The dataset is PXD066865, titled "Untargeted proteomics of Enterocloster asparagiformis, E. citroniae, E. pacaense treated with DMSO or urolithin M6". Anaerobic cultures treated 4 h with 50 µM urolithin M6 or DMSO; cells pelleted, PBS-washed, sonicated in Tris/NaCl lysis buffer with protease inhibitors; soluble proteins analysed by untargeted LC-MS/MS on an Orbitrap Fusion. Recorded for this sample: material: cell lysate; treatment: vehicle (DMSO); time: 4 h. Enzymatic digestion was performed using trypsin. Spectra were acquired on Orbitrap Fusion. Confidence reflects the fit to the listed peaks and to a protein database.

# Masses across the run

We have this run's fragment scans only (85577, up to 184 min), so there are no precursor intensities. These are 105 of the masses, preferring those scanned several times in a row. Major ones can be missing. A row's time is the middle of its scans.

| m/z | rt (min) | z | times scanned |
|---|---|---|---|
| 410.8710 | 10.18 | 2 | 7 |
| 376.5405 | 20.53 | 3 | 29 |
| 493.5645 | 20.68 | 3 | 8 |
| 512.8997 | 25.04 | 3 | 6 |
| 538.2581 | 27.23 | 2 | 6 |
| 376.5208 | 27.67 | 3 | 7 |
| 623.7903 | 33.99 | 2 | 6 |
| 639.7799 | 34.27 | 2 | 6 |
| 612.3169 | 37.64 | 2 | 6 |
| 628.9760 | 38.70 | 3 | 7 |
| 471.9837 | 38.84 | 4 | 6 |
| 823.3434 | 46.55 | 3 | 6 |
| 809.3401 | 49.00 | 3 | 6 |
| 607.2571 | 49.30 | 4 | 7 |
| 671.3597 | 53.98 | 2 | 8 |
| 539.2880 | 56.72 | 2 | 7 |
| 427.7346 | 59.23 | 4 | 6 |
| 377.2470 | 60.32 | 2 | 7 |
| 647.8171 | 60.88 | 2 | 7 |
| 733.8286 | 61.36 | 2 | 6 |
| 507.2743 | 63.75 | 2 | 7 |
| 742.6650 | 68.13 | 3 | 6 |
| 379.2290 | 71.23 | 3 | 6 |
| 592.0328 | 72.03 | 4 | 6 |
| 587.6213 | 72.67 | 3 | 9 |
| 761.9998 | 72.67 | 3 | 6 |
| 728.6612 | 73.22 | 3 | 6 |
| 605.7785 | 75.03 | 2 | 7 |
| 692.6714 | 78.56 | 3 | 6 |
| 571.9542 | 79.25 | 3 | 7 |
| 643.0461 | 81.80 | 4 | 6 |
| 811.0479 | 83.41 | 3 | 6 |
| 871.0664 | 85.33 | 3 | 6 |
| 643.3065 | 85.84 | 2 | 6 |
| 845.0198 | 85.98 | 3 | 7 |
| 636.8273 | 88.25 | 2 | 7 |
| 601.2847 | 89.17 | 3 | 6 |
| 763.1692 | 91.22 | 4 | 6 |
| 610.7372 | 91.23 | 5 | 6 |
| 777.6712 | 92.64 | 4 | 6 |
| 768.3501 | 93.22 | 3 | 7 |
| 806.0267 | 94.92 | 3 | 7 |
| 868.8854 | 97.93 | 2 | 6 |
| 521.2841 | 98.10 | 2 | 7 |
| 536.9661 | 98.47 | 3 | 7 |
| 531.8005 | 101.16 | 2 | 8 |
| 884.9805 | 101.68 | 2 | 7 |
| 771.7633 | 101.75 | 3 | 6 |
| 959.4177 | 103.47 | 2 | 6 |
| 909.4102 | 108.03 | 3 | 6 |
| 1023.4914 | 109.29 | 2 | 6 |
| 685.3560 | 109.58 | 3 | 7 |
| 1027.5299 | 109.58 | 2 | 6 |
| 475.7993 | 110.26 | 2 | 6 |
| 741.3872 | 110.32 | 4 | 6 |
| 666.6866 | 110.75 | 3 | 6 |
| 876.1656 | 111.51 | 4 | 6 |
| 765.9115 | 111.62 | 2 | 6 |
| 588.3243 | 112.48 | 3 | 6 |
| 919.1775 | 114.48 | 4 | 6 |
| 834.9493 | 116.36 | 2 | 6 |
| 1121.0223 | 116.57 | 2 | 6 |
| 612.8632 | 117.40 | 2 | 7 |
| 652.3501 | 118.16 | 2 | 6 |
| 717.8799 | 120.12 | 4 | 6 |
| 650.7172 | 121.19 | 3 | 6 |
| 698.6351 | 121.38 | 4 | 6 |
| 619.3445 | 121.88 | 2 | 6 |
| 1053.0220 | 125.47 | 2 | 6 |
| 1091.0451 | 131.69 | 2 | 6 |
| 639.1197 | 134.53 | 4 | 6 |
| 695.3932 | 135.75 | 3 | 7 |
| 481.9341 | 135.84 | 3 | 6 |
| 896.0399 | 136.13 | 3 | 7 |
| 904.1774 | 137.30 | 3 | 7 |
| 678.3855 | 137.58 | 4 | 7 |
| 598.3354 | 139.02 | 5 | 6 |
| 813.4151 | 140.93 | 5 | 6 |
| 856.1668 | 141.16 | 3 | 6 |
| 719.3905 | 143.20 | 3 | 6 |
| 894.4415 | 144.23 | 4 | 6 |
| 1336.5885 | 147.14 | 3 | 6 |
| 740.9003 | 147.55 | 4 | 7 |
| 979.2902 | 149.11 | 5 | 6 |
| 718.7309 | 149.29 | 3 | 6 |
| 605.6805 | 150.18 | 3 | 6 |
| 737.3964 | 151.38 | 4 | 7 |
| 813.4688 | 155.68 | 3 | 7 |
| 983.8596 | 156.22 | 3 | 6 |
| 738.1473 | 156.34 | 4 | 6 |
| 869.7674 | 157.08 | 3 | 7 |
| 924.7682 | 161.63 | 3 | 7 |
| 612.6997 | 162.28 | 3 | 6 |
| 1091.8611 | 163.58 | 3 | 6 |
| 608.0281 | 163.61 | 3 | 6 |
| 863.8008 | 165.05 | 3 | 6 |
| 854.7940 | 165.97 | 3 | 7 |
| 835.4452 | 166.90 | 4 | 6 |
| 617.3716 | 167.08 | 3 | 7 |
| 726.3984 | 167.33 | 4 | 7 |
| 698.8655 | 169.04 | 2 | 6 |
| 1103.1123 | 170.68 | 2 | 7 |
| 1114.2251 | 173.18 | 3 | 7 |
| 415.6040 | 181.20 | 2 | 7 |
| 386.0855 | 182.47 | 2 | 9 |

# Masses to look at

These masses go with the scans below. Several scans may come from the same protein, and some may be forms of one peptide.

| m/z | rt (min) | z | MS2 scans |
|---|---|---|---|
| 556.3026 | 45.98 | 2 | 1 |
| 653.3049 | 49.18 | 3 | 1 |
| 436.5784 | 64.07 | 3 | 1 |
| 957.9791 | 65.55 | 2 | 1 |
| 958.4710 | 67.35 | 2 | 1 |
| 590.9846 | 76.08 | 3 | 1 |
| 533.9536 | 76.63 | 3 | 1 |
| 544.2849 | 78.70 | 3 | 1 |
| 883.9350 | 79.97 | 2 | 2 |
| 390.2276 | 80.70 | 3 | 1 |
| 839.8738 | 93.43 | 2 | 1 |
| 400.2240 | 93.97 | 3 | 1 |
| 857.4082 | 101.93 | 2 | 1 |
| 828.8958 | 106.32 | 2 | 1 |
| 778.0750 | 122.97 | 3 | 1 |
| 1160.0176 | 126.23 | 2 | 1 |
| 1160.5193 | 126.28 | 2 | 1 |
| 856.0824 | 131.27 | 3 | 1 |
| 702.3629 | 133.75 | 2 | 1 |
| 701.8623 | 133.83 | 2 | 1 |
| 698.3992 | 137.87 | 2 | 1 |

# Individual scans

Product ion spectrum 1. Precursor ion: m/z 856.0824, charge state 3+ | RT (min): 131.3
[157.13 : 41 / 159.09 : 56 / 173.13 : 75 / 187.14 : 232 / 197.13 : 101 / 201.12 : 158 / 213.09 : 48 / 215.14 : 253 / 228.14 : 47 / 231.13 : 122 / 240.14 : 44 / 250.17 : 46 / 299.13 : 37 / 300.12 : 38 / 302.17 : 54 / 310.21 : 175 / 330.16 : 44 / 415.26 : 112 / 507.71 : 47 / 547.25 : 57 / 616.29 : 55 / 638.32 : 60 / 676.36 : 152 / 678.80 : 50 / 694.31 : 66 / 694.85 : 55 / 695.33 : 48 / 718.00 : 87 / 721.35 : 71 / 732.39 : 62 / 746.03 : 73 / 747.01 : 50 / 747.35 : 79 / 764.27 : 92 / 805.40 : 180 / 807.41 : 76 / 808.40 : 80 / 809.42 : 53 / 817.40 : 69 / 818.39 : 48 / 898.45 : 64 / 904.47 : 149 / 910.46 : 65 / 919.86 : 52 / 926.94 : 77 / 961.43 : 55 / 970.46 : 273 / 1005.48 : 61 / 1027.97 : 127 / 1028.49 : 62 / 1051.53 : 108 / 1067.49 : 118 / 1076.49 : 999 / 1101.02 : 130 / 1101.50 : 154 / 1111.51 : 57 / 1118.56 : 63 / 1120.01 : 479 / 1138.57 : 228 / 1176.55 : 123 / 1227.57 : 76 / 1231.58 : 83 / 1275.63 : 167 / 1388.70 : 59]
Ions assigned: {"676.36": "y6+", "805.40": "y7+ +E", "904.47": "y8+ +V", "1051.53": "y9+ +F", "1138.57": "y10+ +S", "1275.63": "y11+ +H", "638.32": "y11++", "1388.70": "y12+ +I", "694.85": "y12++", "926.94": "y16++", "970.46": "y17++ +S", "1027.97": "y18++ +D", "1076.49": "y19++ +P", "1120.01": "y20++ +S", "747.01": "y20+++", "1176.55": "y21++ +I", "818.39": "y22+++ +T", "215.14": "b2+ +LT", "415.26": "b4+ +IS", "1067.49": "y19-H2O++", "1111.51": "y20-NH3++", "197.13": "b2-H2O+", "310.21": "b3-H2O+", "187.14": "a2+", "173.13": "int IS-CO", "201.12": "int IS", "213.09": "int PD", "300.12": "int SPD", "302.17": "int TIS", "747.35": "y20+++ 13C"}
Candidates:
- LTISPDSGYEDIHSFVEGTLTER 99%
Protein: Argininosuccinate lyase (argH, A0ABV1DAP3, Enterocloster hominis)

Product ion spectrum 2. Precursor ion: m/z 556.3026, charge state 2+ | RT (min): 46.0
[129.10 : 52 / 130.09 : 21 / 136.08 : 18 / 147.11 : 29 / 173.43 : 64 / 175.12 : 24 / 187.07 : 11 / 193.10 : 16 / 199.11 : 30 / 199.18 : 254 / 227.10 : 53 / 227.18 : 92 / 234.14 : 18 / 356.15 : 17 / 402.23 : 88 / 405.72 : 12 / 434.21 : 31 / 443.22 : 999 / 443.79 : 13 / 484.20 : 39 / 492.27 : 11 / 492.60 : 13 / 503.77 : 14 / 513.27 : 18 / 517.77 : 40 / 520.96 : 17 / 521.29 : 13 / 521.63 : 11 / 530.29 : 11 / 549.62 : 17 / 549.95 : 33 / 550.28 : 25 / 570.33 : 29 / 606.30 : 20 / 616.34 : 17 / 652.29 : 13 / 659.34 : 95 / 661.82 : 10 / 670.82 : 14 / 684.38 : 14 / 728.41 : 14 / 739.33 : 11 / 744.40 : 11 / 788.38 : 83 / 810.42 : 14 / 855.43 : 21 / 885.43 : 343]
Ions assigned: {"147.11": "y1+ +K", "234.14": "y2+ +S", "402.23": "y4+ +PA", "530.29": "y5+ +Q", "659.34": "y6+ +E", "788.38": "y7+ +E", "885.43": "y8+ +P", "443.22": "y8++", "227.18": "b2+ +II", "129.10": "y1-H2O+", "130.09": "y1-NH3+", "434.21": "y8-H2O++", "199.18": "a2+", "199.11": "int PE-CO", "227.10": "int PE", "356.15": "int PEE", "484.20": "int PEEQ"}
Candidates:
- IIPEEQPASK 99%
Protein: Multifunctional fusion protein (accD, C0CVY7, [Clostridium] asparagiforme)

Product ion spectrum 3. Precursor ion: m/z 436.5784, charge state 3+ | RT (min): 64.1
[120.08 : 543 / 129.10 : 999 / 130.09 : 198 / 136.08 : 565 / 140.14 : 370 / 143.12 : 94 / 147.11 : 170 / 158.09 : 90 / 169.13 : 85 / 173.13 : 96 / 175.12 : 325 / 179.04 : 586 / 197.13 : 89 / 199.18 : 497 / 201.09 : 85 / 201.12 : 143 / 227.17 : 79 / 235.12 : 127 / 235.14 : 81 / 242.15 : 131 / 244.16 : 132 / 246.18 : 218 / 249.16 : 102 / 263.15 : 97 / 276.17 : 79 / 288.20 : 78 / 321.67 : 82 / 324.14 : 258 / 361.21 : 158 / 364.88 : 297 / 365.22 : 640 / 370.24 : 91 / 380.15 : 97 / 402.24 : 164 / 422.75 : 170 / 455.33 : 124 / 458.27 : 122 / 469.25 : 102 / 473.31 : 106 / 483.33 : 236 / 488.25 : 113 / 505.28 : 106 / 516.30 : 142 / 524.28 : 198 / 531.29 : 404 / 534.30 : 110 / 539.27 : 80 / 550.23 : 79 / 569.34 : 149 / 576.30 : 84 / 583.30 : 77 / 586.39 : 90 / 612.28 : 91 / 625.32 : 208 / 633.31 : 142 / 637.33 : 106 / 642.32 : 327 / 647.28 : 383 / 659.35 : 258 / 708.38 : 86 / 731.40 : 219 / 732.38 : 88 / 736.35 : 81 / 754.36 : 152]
Ions assigned: {"147.11": "y1+ +K", "246.18": "y2+ +V", "361.21": "y3+ +D", "625.32": "y5+ +TY", "754.36": "y6+ +E", "370.24": "b4+", "483.33": "b5+ +I", "129.10": "y1-H2O+", "130.09": "y1-NH3+", "736.35": "y6-H2O+", "455.33": "a5+", "136.08": "Imm-Y"}
Candidates:
- KIGAIAETYDVK 99%
Protein: Mannonate dehydratase (ABID13_005307, A0ABV2G5R7, Enterocloster citroniae)

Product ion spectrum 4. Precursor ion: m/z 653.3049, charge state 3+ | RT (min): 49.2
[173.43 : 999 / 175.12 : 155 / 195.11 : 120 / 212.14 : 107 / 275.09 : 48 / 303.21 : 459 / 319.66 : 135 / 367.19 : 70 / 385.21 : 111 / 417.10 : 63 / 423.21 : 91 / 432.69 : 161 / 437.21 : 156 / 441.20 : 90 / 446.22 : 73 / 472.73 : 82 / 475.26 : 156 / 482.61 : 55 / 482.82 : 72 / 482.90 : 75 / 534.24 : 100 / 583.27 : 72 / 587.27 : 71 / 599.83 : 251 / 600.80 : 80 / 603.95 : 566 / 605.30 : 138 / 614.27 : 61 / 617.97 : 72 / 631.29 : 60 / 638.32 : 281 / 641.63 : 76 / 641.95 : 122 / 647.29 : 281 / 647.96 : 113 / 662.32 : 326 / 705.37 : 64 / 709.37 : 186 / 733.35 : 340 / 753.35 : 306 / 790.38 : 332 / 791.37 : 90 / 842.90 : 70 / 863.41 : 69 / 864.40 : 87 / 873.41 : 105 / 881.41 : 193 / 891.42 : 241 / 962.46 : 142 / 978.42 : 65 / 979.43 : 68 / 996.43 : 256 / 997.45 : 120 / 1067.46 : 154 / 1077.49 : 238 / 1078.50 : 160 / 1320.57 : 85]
Ions assigned: {"175.12": "y1+ +R", "303.21": "y2+ +K", "475.26": "y4+ +GD", "638.32": "y5+ +Y", "319.66": "y5++", "753.35": "y6+ +D", "881.41": "y7+ +Q", "441.20": "y7++", "996.43": "y8+ +D", "1067.46": "y9+ +A", "534.24": "y9++", "385.21": "b3+ +RID", "605.30": "b5+ +GY", "662.32": "b6+ +G", "733.35": "b7+ +A", "367.19": "b7++", "790.38": "b8+ +G", "891.42": "b9+ +T", "446.22": "b9++", "962.46": "b10+ +A", "1077.49": "b11+ +D", "1320.57": "b13+ +QD", "432.69": "y7-NH3++", "978.42": "y8-H2O+", "873.41": "b9-H2O+", "437.21": "b9-H2O++", "472.73": "b10-H2O++", "705.37": "a7+", "647.29": "precursor-H2O+++"}
Candidates:
- RIDGYGAGTADQDYGDKR 99%
Protein: N-acetylglucosamine-6-phosphate deacetylase (nagA, A0ABV1DAI8, Enterocloster hominis)

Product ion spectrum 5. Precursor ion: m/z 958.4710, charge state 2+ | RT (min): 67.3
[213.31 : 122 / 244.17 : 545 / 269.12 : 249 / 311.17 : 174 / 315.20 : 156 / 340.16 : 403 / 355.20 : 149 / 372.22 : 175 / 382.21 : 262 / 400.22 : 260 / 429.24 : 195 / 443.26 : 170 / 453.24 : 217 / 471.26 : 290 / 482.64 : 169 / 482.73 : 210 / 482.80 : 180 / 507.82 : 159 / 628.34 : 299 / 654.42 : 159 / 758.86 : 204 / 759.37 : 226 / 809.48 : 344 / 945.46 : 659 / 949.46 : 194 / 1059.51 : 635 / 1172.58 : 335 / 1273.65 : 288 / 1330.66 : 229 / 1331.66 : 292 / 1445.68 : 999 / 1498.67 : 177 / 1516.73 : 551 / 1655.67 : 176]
Ions assigned: {"244.17": "y2+ +PK", "315.20": "y3+ +A", "429.24": "y4+ +N", "628.34": "y6+ +AQ", "945.46": "y9+ +STE", "1059.51": "y10+ +N", "1172.58": "y11+ +L", "1273.65": "y12+ +T", "1330.66": "y13+ +G", "1445.68": "y14+ +N(+0.98)", "1516.73": "y15+ +A", "758.86": "y15++", "400.22": "b5+", "471.26": "b6+ +A", "311.17": "b4-H2O+", "382.21": "b5-H2O+", "453.24": "b6-H2O+", "372.22": "a5+", "443.26": "a6+", "949.46": "precursor-H2O++", "1331.66": "y13+ 13C"}
Candidates:
- AGLSAAN(+0.98)GTLNSTEAQNAPK 90%
Protein: Mannonate dehydratase (ABID13_005307, A0ABV2G5R7, Enterocloster citroniae)

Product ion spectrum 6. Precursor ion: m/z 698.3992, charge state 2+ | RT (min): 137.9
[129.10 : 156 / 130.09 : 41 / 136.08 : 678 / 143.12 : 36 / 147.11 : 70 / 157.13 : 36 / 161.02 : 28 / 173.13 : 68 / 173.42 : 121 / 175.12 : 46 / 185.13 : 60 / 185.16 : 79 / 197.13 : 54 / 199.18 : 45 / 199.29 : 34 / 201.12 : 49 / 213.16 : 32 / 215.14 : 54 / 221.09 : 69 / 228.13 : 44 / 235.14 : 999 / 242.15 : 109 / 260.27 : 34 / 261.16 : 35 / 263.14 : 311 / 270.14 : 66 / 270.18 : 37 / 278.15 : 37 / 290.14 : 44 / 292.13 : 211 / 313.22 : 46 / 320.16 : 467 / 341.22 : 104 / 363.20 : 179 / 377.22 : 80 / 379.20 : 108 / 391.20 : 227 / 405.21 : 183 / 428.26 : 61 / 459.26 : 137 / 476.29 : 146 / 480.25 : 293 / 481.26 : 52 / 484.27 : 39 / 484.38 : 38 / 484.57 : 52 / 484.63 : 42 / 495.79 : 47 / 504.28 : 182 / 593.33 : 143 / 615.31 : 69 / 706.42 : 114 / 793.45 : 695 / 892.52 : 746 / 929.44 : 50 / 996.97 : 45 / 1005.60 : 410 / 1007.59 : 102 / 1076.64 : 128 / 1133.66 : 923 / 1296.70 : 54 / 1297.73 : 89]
Ions assigned: {"147.11": "y1+ +K", "278.15": "y2+ +M", "379.20": "y3+ +T", "480.25": "y4+ +T", "593.33": "y5+ +L", "706.42": "y6+ +L", "793.45": "y7+ +S", "892.52": "y8+ +V", "1005.60": "y9+ +L", "1076.64": "y10+ +A", "1133.66": "y11+ +G", "263.14": "b2+ +VY", "320.16": "b3+ +G", "391.20": "b4+ +A", "504.28": "b5+ +L", "129.10": "y1-H2O+", "130.09": "y1-NH3+", "235.14": "a2+", "363.20": "a4+", "476.29": "a5+", "157.13": "int AL-CO", "173.13": "int SL-CO", "185.13": "int AL", "185.16": "int LV-CO", "197.13": "int LT-H2O", "201.12": "int SL", "213.16": "int LV", "215.14": "int LT", "221.09": "int YG", "242.15": "int GAL", "292.13": "int YGA", "341.22": "int GALV", "405.21": "int YGAL", "136.08": "Imm-Y"}
Candidates:
- VYGALVSLLTTMK 99%
Protein: Argininosuccinate lyase (argH, A0ABV1DAP3, Enterocloster hominis)

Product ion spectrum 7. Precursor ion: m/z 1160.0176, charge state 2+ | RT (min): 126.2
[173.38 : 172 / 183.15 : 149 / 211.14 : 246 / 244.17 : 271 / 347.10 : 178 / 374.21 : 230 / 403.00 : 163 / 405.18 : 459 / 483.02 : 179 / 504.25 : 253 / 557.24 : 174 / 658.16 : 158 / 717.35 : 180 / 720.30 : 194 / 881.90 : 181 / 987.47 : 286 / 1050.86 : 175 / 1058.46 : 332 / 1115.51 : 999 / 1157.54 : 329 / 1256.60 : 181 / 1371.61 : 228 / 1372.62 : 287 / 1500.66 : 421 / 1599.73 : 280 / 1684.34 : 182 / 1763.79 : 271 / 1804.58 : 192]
Ions assigned: {"244.17": "y2+ +PK", "405.18": "y3+ +C[+58.0055]", "504.25": "y4+ +V", "1058.46": "y8+", "1157.54": "y9+ +V", "1256.60": "y10+ +V", "1371.61": "y11+ +D", "1500.66": "y12+ +E", "1599.73": "y13+ +V", "881.90": "y14++ +Y", "347.10": "b3+ +C[+58.0055]GQ", "557.24": "b5+ +PI", "720.30": "b6+ +Y", "183.15": "int PI-CO", "211.14": "int PI", "374.21": "int PIY", "717.35": "int PIYVED", "1372.62": "y11+ 13C"}
Candidates:
- C[+58.0055]GQPIYVEDVVNNYYVC[+58.0055]PK 90%
Protein: Multifunctional fusion protein (accD, C0CVY7, [Clostridium] asparagiforme)

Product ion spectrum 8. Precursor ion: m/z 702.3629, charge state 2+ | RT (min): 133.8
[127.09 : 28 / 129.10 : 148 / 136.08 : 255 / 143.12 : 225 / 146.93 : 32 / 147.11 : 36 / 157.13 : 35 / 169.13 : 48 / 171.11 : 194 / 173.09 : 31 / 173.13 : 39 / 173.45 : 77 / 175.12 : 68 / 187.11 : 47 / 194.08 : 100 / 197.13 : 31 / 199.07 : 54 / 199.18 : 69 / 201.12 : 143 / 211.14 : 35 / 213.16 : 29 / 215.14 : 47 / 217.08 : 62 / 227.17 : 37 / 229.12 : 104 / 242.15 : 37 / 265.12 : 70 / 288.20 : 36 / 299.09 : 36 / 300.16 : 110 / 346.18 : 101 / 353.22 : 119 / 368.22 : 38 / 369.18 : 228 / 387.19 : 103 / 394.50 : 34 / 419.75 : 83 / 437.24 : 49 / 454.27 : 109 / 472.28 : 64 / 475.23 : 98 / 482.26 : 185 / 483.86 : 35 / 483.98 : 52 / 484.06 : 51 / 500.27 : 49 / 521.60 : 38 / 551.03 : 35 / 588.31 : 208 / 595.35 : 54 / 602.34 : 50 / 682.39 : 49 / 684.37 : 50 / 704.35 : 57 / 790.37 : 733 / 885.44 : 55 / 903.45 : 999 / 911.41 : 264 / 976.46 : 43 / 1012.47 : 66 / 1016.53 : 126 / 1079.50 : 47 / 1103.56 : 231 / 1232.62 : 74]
Ions assigned: {"175.12": "y1+ +R", "346.18": "y3+ +NG", "475.23": "y4+ +E", "588.31": "y5+ +L", "790.37": "y7+ +SD", "903.45": "y8+ +L", "1016.53": "y9+ +I", "1103.56": "y10+ +S", "1232.62": "y11+ +E", "171.11": "b2+ +GL", "300.16": "b3+ +E", "387.19": "b4+ +S", "500.27": "b5+ +I", "885.44": "y8-H2O+", "369.18": "b4-H2O+", "482.26": "b5-H2O+", "595.35": "b6-H2O+", "143.12": "a2+", "472.28": "a5+", "173.13": "int SI-CO", "199.07": "int ES-H2O", "199.18": "int IL-CO", "201.12": "int SI", "217.08": "int ES", "227.17": "int IL", "229.12": "int DL"}
Candidates:
- GLESILSDLENGR at M+1 99%
Protein: Argininosuccinate lyase (argH, A0ABV1DAP3, Enterocloster hominis)

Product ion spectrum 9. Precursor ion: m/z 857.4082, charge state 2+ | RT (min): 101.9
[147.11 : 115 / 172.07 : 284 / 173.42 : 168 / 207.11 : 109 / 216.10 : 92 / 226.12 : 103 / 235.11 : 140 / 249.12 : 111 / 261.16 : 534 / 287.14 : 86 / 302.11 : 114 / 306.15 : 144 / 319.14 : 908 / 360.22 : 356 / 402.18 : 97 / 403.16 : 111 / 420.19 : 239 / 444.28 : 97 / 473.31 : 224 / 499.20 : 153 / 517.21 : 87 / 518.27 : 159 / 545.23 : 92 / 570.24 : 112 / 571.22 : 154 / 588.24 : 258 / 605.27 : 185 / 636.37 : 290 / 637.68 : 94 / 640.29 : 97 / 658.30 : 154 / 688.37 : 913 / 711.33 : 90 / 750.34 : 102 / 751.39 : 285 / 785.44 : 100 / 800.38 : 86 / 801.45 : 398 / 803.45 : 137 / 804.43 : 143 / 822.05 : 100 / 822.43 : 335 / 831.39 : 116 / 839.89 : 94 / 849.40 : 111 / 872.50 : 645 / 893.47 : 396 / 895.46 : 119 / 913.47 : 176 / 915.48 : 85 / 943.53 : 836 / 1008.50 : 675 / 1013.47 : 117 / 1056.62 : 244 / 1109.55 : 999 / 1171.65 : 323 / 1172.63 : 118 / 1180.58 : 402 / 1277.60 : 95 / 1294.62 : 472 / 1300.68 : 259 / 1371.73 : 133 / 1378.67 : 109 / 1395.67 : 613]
Ions assigned: {"147.11": "y1+ +K", "261.16": "y2+ +N", "360.22": "y3+ +V", "473.31": "y4+ +L", "636.37": "y5+ +Y", "751.39": "y6+ +D", "822.43": "y7+ +A", "893.47": "y8+ +A", "1008.50": "y9+ +D", "1109.55": "y10+ +T", "1180.58": "y11+ +A", "1294.62": "y12+ +N", "1395.67": "y13+ +T", "800.38": "y15++ +GF", "172.07": "b2+ +NG", "319.14": "b3+ +F", "420.19": "b4+ +T", "605.27": "b6+ +NA", "804.43": "y7-H2O+", "1277.60": "y12-NH3+", "302.11": "b3-NH3+", "402.18": "b4-H2O+", "403.16": "b4-NH3+", "517.21": "b5-NH3+", "588.24": "b6-NH3+", "216.10": "int TN", "249.12": "int FT", "287.14": "int TNA", "306.15": "int GFT"}
Candidates:
- NGFTNATDAADYLVNK 99%
Protein: a variant or close relative of Argininosuccinate lyase (argH, A0ABV1DAP3, Enterocloster hominis)
Likely interfering peptide: IGATAEDIAAIGITNQR [z=2] - y4+ 518.27, b7+ 658.30, y6+ 688.37, y7+ 801.45, y8+ 872.50, y9+ 943.53, y10+ 1056.62, y11+ 1171.65, y12+ 1300.68, y13+ 1371.73

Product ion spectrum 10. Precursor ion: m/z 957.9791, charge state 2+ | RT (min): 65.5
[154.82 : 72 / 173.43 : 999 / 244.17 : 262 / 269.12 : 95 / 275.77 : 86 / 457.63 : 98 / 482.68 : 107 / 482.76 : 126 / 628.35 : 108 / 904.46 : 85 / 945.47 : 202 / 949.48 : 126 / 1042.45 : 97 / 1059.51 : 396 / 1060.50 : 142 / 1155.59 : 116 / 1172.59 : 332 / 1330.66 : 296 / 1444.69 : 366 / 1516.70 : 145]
Compared with scan 5, this peptide measures about 0.98 Da lighter. The peaks in common include scan 5's y2+, y6+, y9+, y10+, y11+ and y13+. Shifted by that mass: that scan's y14+ to 1444.69.
Ions assigned: {"244.17": "y2+ +PK", "628.35": "y6+", "945.47": "y9+ +STE", "1059.51": "y10+ +N", "1172.59": "y11+ +L", "1330.66": "y13+ +GT", "1444.69": "y14+ +N", "949.48": "precursor-NH3++"}
Candidates:
- AGLSAANGTLNSTEAQNAPK 90%
Protein: Mannonate dehydratase (ABID13_005307, A0ABV2G5R7, Enterocloster citroniae)

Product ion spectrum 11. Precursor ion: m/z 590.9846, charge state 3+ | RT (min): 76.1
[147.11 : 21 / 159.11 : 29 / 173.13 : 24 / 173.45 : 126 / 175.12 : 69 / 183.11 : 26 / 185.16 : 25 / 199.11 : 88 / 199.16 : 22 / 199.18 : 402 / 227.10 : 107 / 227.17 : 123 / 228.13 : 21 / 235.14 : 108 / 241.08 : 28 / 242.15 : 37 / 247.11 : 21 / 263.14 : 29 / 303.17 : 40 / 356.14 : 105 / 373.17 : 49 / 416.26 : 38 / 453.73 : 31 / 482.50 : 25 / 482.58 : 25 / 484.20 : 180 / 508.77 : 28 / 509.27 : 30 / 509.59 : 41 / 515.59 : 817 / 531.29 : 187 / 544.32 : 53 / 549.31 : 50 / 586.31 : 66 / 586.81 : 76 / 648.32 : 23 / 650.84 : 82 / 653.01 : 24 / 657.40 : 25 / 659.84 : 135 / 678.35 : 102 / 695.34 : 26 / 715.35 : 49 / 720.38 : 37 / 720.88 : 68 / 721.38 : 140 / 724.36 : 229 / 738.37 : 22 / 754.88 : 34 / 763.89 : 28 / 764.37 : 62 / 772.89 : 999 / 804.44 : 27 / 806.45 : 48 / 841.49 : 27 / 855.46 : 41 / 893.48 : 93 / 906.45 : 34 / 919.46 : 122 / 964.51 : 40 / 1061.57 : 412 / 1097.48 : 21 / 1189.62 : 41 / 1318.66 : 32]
Relative to scan 2, this peptide measures about 659.34 Da heavier. Recurring here: scan 2's b2+. Moved by the same mass: that scan's y1+ to 806.45 (y6+ here), y2+ to 893.48 (y7+ here), y4+ to 1061.57 (y9+ here), y5+ to 1189.62 (y10+ here), y6+ to 1318.66 (y11+ here).
Ions assigned: {"175.12": "y1+ +R", "549.31": "y4+ +NLF", "678.35": "y5+ +E", "806.45": "y6+ +K", "893.48": "y7+ +S", "964.51": "y8+ +A", "1061.57": "y9+ +P", "531.29": "y9++", "1189.62": "y10+ +Q", "1318.66": "y11+ +E", "659.84": "y11++", "724.36": "y12++ +E", "772.89": "y13++ +P", "515.59": "y13+++", "227.17": "b2+ +II", "586.31": "y10-H2O++", "586.81": "y10-NH3++", "650.84": "y11-H2O++", "715.35": "y12-H2O++", "763.89": "y13-H2O++", "764.37": "y13-NH3++", "199.18": "a2+", "199.11": "int PE-CO", "227.10": "int PE", "228.13": "int NL", "356.14": "int PEE", "484.20": "int PEEQ"}
Candidates:
- IIPEEQPASKENLFR 99%
Protein: Multifunctional fusion protein (accD, C0CVY7, [Clostridium] asparagiforme)

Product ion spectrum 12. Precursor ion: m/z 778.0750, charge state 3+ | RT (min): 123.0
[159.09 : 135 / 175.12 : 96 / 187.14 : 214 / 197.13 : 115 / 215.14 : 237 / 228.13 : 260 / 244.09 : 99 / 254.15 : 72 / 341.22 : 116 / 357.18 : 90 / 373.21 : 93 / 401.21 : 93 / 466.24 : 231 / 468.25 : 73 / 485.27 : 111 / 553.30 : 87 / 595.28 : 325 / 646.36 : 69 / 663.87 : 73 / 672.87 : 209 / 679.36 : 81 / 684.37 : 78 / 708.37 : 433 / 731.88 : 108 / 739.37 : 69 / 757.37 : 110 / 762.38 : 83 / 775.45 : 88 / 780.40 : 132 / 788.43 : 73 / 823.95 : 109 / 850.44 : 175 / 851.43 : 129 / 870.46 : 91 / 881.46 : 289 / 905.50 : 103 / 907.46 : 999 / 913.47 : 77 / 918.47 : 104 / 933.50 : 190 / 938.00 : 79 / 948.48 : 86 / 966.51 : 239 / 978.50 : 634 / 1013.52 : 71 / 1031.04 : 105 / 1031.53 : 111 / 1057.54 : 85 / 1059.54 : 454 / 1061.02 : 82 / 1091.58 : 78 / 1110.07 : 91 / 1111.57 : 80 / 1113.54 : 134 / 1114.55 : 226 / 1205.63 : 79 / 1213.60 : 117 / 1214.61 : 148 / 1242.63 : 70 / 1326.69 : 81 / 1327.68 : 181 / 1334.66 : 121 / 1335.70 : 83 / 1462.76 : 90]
Ions assigned: {"175.12": "y1+ +R", "466.24": "y4+ +YAG", "595.28": "y5+ +E", "708.37": "y6+ +L", "850.44": "y8+ +AA", "907.46": "y9+ +G", "978.50": "y10+ +A", "1091.58": "y11+ +L", "1205.63": "y12+ +N", "1334.66": "y13+ +E", "1462.76": "y14+ +K", "731.88": "y14++", "788.43": "y15++ +I", "823.95": "y16++ +A", "881.46": "y17++ +D", "938.00": "y18++ +I", "966.51": "y19++ +G", "1031.04": "y20++ +E", "1059.54": "y21++ +G", "1110.07": "y22++ +T", "215.14": "b2+ +LT", "401.21": "b4+ +GE", "757.37": "b8+", "870.46": "b9+ +I", "762.38": "y7-NH3+", "197.13": "b2-H2O+", "254.15": "b3-H2O+", "553.30": "b6-H2O+", "739.37": "b8-H2O+", "187.14": "a2+", "373.21": "a4+", "228.13": "int NL", "244.09": "int EN", "357.18": "int ENL", "485.27": "int IKEN"}
Candidates:
- LTGEGIDAIKENLAGAALEYAGR 99%
Protein: Bifunctional NAD(P)H-hydrate repair enzyme (nnrE, A0ABV1D9Q5, Enterocloster hominis)

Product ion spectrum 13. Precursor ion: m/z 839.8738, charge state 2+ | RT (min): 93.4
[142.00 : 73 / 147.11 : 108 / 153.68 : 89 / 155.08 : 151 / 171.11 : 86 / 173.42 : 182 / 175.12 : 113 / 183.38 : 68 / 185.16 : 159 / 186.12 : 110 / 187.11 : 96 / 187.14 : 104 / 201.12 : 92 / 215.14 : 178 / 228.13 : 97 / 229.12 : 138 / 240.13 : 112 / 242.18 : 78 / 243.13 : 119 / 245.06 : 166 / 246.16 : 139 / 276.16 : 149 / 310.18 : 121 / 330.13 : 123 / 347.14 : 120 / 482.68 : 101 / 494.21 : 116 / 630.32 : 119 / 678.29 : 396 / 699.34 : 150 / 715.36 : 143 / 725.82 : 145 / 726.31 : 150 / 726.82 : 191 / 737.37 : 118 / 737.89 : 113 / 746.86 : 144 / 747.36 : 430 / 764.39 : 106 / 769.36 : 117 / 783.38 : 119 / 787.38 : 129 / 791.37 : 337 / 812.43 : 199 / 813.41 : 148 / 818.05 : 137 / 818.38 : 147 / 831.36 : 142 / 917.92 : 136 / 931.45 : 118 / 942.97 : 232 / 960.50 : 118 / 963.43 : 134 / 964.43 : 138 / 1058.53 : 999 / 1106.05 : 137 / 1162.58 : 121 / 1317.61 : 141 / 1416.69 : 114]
Ions assigned: {"175.12": "y1+ +R", "246.16": "y2+ +A", "678.29": "y6+", "791.37": "y7+ +I", "1058.53": "y10+ +PAV", "1317.61": "y13+ +DGS", "1416.69": "y14+ +V", "245.06": "b2-H2O+", "831.36": "precursor-NH3++"}
Candidates:
- C[+58.0055]TVDGSPAVIGVC[+58.0055]DAR 90%
Protein: Multifunctional fusion protein (accD, C0CVY7, [Clostridium] asparagiforme)

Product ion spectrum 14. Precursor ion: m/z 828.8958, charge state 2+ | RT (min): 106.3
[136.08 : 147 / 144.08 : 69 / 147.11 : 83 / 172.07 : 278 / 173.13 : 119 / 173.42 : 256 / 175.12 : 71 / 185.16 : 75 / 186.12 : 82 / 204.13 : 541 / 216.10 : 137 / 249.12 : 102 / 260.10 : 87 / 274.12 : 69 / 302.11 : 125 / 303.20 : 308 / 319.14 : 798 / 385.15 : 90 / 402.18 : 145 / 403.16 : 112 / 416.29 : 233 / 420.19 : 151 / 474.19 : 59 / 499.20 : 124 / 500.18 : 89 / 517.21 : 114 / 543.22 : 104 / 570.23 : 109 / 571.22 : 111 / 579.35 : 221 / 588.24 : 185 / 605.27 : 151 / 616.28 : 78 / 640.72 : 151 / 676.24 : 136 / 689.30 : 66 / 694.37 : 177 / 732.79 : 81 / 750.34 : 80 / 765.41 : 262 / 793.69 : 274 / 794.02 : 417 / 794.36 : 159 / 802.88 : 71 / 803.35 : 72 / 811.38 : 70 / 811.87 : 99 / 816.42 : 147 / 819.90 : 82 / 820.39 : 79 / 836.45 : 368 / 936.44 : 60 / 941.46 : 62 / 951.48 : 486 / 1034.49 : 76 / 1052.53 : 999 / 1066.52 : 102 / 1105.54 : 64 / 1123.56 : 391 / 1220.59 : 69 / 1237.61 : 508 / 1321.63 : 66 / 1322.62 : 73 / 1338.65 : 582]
Ions assigned: {"147.11": "y1+ +K", "204.13": "y2+ +G", "303.20": "y3+ +V", "416.29": "y4+ +L", "579.35": "y5+ +Y", "694.37": "y6+ +D", "765.41": "y7+ +A", "836.45": "y8+ +A", "951.48": "y9+ +D", "1052.53": "y10+ +T", "1123.56": "y11+ +A", "1237.61": "y12+ +N", "1338.65": "y13+ +T", "172.07": "b2+ +NG", "319.14": "b3+ +F", "420.19": "b4+ +T", "605.27": "b6+ +NA", "186.12": "y2-H2O+", "1220.59": "y12-NH3+", "1321.63": "y13-NH3+", "302.11": "b3-NH3+", "402.18": "b4-H2O+", "403.16": "b4-NH3+", "588.24": "b6-NH3+", "144.08": "a2+", "216.10": "int TN", "249.12": "int FT", "136.08": "Imm-Y"}
Candidates:
- NGFTNATDAADYLVGK 99%
Protein: Argininosuccinate lyase (argH, A0ABV1DAP3, Enterocloster hominis)

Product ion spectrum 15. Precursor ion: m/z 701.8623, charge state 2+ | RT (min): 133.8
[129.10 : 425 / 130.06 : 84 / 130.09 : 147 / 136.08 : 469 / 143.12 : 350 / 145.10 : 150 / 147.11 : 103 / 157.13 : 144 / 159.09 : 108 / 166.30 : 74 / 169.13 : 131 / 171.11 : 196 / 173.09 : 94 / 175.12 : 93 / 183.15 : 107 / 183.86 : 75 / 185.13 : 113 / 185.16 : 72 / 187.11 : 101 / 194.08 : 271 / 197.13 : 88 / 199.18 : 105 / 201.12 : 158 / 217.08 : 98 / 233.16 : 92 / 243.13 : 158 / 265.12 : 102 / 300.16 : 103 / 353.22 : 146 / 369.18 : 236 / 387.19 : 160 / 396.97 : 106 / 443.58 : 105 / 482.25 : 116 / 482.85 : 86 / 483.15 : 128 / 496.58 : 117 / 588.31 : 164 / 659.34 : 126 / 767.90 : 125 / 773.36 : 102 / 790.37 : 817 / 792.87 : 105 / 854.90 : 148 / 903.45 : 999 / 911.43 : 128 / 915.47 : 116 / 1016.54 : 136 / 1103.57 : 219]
Ions assigned: {"175.12": "y1+ +R", "588.31": "y5+", "790.37": "y7+ +SD", "903.45": "y8+ +L", "1016.54": "y9+ +I", "1103.57": "y10+ +S", "171.11": "b2+ +GL", "300.16": "b3+ +E", "387.19": "b4+ +S", "369.18": "b4-H2O+", "482.25": "b5-H2O+", "143.12": "a2+", "201.12": "int SI", "217.08": "int ES", "243.13": "int LE"}
Candidates:
- GLESILSDLENGR 99%
Protein: Argininosuccinate lyase (argH, A0ABV1DAP3, Enterocloster hominis)

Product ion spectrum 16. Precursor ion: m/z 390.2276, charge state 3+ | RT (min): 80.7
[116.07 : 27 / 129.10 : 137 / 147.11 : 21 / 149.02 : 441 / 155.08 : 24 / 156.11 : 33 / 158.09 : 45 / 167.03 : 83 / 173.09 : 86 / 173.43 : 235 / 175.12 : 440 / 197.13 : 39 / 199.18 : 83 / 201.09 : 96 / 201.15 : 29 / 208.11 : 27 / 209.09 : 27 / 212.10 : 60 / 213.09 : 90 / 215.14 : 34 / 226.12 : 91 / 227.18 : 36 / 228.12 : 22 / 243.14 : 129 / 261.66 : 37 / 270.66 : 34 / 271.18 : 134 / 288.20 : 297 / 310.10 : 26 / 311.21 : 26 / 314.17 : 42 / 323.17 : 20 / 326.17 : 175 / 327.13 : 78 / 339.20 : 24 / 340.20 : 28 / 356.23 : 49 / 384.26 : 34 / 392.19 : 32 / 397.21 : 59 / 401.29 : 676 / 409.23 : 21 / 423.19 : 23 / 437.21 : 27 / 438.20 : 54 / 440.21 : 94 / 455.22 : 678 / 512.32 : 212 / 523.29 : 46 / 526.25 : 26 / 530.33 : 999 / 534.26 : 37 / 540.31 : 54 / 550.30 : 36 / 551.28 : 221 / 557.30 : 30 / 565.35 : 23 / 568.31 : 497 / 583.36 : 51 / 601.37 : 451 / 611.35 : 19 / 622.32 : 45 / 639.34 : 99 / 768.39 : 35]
Ions assigned: {"175.12": "y1+ +R", "288.20": "y2+ +I", "401.29": "y3+ +L", "201.15": "y3++", "530.33": "y4+ +E", "601.37": "y5+ +A", "243.14": "b2+ +KN", "340.20": "b3+ +P", "455.22": "b4+ +D", "228.12": "b4++", "568.31": "b5+ +I", "639.34": "b6+ +A", "768.39": "b7+ +E", "158.09": "y1-NH3+", "271.18": "y2-NH3+", "384.26": "y3-NH3+", "512.32": "y4-H2O+", "583.36": "y5-H2O+", "226.12": "b2-NH3+", "323.17": "b3-NH3+", "437.21": "b4-H2O+", "438.20": "b4-NH3+", "550.30": "b5-H2O+", "551.28": "b5-NH3+", "622.32": "b6-NH3+", "540.31": "a5+", "611.35": "a6+", "173.09": "int AE-CO", "199.18": "int LI-CO", "201.09": "int AE", "212.10": "int NP", "213.09": "int PD", "227.18": "int LI", "326.17": "int PDI", "327.13": "int NPD", "397.21": "int PDIA", "440.21": "int NPDI"}
Candidates:
- KNPDIAELIR 99%
Protein: Argininosuccinate lyase (argH, A0ABV1DAP3, Enterocloster hominis)

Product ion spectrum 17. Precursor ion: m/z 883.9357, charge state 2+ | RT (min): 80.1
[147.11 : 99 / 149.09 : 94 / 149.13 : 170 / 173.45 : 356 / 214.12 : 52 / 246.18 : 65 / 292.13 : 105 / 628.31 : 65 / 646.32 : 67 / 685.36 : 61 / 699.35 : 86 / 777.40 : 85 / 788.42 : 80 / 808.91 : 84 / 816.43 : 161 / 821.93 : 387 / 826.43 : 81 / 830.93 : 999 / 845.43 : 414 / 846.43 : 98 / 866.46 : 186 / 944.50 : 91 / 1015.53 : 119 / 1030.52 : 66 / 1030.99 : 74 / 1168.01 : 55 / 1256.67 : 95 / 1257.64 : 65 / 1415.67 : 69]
Ions assigned: -
Candidates: unknown

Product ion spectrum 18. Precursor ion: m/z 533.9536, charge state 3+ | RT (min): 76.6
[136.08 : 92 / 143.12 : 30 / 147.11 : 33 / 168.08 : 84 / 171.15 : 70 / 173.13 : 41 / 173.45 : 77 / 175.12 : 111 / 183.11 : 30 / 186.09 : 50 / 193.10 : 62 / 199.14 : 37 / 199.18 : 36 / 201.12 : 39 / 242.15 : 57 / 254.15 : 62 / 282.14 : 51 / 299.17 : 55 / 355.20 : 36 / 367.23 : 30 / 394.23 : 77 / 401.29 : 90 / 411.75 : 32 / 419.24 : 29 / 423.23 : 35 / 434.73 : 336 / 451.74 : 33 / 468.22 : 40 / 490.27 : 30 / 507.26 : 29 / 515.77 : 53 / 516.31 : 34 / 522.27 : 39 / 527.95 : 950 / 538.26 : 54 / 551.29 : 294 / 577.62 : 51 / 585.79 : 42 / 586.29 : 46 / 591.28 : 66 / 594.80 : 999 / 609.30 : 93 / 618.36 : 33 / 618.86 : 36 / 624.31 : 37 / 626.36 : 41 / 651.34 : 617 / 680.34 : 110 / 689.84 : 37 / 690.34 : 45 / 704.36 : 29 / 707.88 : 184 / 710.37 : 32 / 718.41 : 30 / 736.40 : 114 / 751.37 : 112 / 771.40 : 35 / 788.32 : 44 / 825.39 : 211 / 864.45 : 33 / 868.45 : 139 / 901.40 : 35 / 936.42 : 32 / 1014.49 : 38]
Ions assigned: {"175.12": "y1+ +R", "401.29": "y3+ +II", "516.31": "y4+ +D", "394.23": "y6++ +RD", "451.74": "y7++ +D", "515.77": "y8++ +Q", "551.29": "y9++ +A", "594.80": "y10++ +S", "651.34": "y11++ +L", "707.88": "y12++ +I", "736.40": "y13++ +G", "186.09": "b2+ +QG", "299.17": "b3+ +I", "585.79": "y10-H2O++", "586.29": "y10-NH3++", "168.08": "b2-H2O+", "282.14": "b3-NH3+", "591.28": "b11-H2O++", "704.36": "b13-H2O++", "527.95": "precursor-H2O+++", "173.13": "int LS-CO", "183.11": "int LS-H2O", "201.12": "int LS"}
Candidates:
- QGILSAQDRDDIIR 99%
Protein: Argininosuccinate lyase (argH, A0ABV1DAP3, Enterocloster hominis)

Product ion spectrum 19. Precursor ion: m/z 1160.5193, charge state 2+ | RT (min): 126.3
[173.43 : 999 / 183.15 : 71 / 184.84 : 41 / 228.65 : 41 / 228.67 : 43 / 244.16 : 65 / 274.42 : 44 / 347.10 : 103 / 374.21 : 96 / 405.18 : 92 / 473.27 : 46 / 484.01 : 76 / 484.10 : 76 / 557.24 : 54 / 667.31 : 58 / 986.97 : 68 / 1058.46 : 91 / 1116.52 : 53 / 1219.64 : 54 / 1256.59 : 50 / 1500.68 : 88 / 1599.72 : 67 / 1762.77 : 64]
Ions assigned: {"244.16": "y2+ +PK", "405.18": "y3+ +C[+58.0055]", "667.31": "y5+ +YV", "1058.46": "y8+ +NNY", "1256.59": "y10+ +VV", "1500.68": "y12+ +ED", "1599.72": "y13+ +V", "1762.77": "y14+ +Y", "986.97": "y16++ +PI", "347.10": "b3+ +C[+58.0055]GQ", "557.24": "b5+ +PI", "473.27": "int PIYV"}
Candidates:
- C[+58.0055]GQPIYVEDVVNNYYVC[+58.0055]PK at M+1 90%
Protein: Multifunctional fusion protein (accD, C0CVY7, [Clostridium] asparagiforme)

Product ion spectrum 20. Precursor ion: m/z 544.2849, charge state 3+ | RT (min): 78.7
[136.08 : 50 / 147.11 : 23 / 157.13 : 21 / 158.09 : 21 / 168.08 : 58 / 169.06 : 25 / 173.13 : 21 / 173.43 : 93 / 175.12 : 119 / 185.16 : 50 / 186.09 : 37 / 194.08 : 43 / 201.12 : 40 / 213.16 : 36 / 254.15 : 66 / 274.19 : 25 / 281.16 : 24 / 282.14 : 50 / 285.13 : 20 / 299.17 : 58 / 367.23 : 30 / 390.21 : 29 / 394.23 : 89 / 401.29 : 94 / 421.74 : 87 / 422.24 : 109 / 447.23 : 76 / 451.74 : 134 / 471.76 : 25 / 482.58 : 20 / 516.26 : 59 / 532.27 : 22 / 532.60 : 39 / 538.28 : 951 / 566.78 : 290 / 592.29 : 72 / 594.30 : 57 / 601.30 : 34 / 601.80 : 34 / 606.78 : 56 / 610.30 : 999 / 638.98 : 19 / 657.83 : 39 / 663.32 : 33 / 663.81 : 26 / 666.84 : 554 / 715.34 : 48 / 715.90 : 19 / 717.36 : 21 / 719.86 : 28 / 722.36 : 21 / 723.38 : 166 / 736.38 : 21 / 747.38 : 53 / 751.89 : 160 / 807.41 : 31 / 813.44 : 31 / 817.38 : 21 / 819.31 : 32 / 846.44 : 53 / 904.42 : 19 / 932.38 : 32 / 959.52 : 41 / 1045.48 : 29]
Ions assigned: {"175.12": "y1+ +R", "401.29": "y3+ +II", "394.23": "y6++ +RDD", "451.74": "y7++ +D", "516.26": "y8++ +E", "566.78": "y9++ +T", "610.30": "y10++ +S", "666.84": "y11++ +L", "723.38": "y12++ +I", "751.89": "y13++ +G", "186.09": "b2+ +QG", "299.17": "b3+ +I", "601.30": "y10-H2O++", "657.83": "y11-H2O++", "168.08": "b2-H2O+", "169.06": "b2-NH3+", "281.16": "b3-H2O+", "282.14": "b3-NH3+", "606.78": "b11-H2O++", "663.32": "b12-H2O++", "663.81": "b12-NH3++", "719.86": "b13-H2O++", "158.09": "a2+", "538.28": "precursor-H2O+++", "173.13": "int LS-CO", "201.12": "int LS", "601.80": "y10-H2O++ 13C"}
Candidates:
- QGILSTEDRDDIIR 99%
Protein: a variant or close relative of Argininosuccinate lyase (argH, A0ABV1DAP3, Enterocloster hominis)

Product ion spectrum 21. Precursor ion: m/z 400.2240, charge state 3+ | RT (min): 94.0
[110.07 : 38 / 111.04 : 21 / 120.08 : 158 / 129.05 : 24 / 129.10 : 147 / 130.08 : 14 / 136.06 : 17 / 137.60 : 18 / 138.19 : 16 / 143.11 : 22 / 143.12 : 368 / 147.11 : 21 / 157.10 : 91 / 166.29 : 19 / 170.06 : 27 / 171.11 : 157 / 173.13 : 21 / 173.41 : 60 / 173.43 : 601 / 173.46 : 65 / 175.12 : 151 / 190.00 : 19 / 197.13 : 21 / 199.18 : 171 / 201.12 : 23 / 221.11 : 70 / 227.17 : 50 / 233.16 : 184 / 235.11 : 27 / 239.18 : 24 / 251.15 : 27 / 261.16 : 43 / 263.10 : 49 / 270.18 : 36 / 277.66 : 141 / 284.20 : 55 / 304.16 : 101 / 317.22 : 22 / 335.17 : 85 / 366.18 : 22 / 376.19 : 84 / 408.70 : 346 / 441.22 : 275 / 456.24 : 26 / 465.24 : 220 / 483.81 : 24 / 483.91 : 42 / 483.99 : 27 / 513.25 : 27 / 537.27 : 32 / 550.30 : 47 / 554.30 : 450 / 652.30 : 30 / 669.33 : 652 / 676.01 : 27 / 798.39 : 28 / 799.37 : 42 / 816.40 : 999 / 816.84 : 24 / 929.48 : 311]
Ions assigned: {"175.12": "y1+ +R", "304.16": "y2+ +E", "441.22": "y3+ +H", "221.11": "y3++", "554.30": "y4+ +L", "277.66": "y4++", "669.33": "y5+ +D", "335.17": "y5++", "816.40": "y6+ +F", "408.70": "y6++", "929.48": "y7+ +I", "465.24": "y7++", "550.30": "y9++ +GI", "157.10": "b2+ +VG", "270.18": "b3+ +I", "537.27": "y4-NH3+", "798.39": "y6-H2O+", "799.37": "y6-NH3+", "456.24": "y7-H2O++", "129.10": "a2+", "143.12": "int GI-CO", "171.11": "int GI", "199.18": "int II-CO", "227.17": "int II", "233.16": "int IF-CO", "235.11": "int FD-CO", "251.15": "int LH", "261.16": "int IF", "263.10": "int FD", "284.20": "int GII", "366.18": "int DLH", "376.19": "int IFD", "513.25": "int FDLH", "110.07": "Imm-H", "120.08": "Imm-F"}
Candidates:
- VGIIFDLHER 99%
Protein: Mannonate dehydratase (ABID13_005307, A0ABV2G5R7, Enterocloster citroniae)

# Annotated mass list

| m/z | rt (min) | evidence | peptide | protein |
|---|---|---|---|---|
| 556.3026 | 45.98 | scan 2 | IIPEEQPASK | accD |
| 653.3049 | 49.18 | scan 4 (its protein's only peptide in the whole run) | RIDGYGAGTADQDYGDKR | nagA (rests on one peptide) |
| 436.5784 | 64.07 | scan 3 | KIGAIAETYDVK | Mannonate dehydratase (A0ABV2G5R7) |
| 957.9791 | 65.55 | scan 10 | AGLSAANGTLNSTEAQNAPK | Mannonate dehydratase (A0ABV2G5R7) |
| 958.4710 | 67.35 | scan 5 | AGLSAAN(+0.98)GTLNSTEAQNAPK | Mannonate dehydratase (A0ABV2G5R7) |
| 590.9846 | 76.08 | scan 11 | IIPEEQPASKENLFR | accD |
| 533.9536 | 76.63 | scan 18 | QGILSAQDRDDIIR | argH |
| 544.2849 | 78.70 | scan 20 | QGILSTEDRDDIIR | a variant or close relative of argH |
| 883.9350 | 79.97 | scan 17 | unknown | - |
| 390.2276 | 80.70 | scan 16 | KNPDIAELIR | argH |
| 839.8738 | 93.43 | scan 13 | C[+58.0055]TVDGSPAVIGVC[+58.0055]DAR | accD |
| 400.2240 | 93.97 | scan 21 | VGIIFDLHER | Mannonate dehydratase (A0ABV2G5R7) |
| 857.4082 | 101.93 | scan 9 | NGFTNATDAADYLVNK | a variant or close relative of argH |
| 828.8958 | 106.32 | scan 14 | NGFTNATDAADYLVGK | argH |
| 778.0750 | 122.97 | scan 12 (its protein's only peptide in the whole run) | LTGEGIDAIKENLAGAALEYAGR | nnrE (rests on one peptide) |
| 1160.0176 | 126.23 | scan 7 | C[+58.0055]GQPIYVEDVVNNYYVC[+58.0055]PK | accD |
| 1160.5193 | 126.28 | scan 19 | C[+58.0055]GQPIYVEDVVNNYYVC[+58.0055]PK at M+1 | accD |
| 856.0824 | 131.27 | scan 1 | LTISPDSGYEDIHSFVEGTLTER | argH |
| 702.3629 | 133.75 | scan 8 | GLESILSDLENGR at M+1 | argH |
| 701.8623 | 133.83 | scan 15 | GLESILSDLENGR | argH |
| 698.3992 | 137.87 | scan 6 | VYGALVSLLTTMK | argH |

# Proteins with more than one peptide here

- Scans 1, 6, 8, 9, 14, 15, 16, 18 and 20: 8 peptides of Argininosuccinate lyase (argH, A0ABV1DAP3, Enterocloster hominis) or of its close relatives.
- Scans 2, 7, 11, 13 and 19: 4 peptides of Multifunctional fusion protein (accD, C0CVY7, [Clostridium] asparagiforme). These scans cover residues 41-59, 121-136 and 536-550 of its 585 residues.
- Scans 3, 5, 10 and 21: 3 peptides of Mannonate dehydratase (ABID13_005307, A0ABV2G5R7, Enterocloster citroniae). These scans cover residues 152-171, 199-208 and 291-302 of its 397 residues.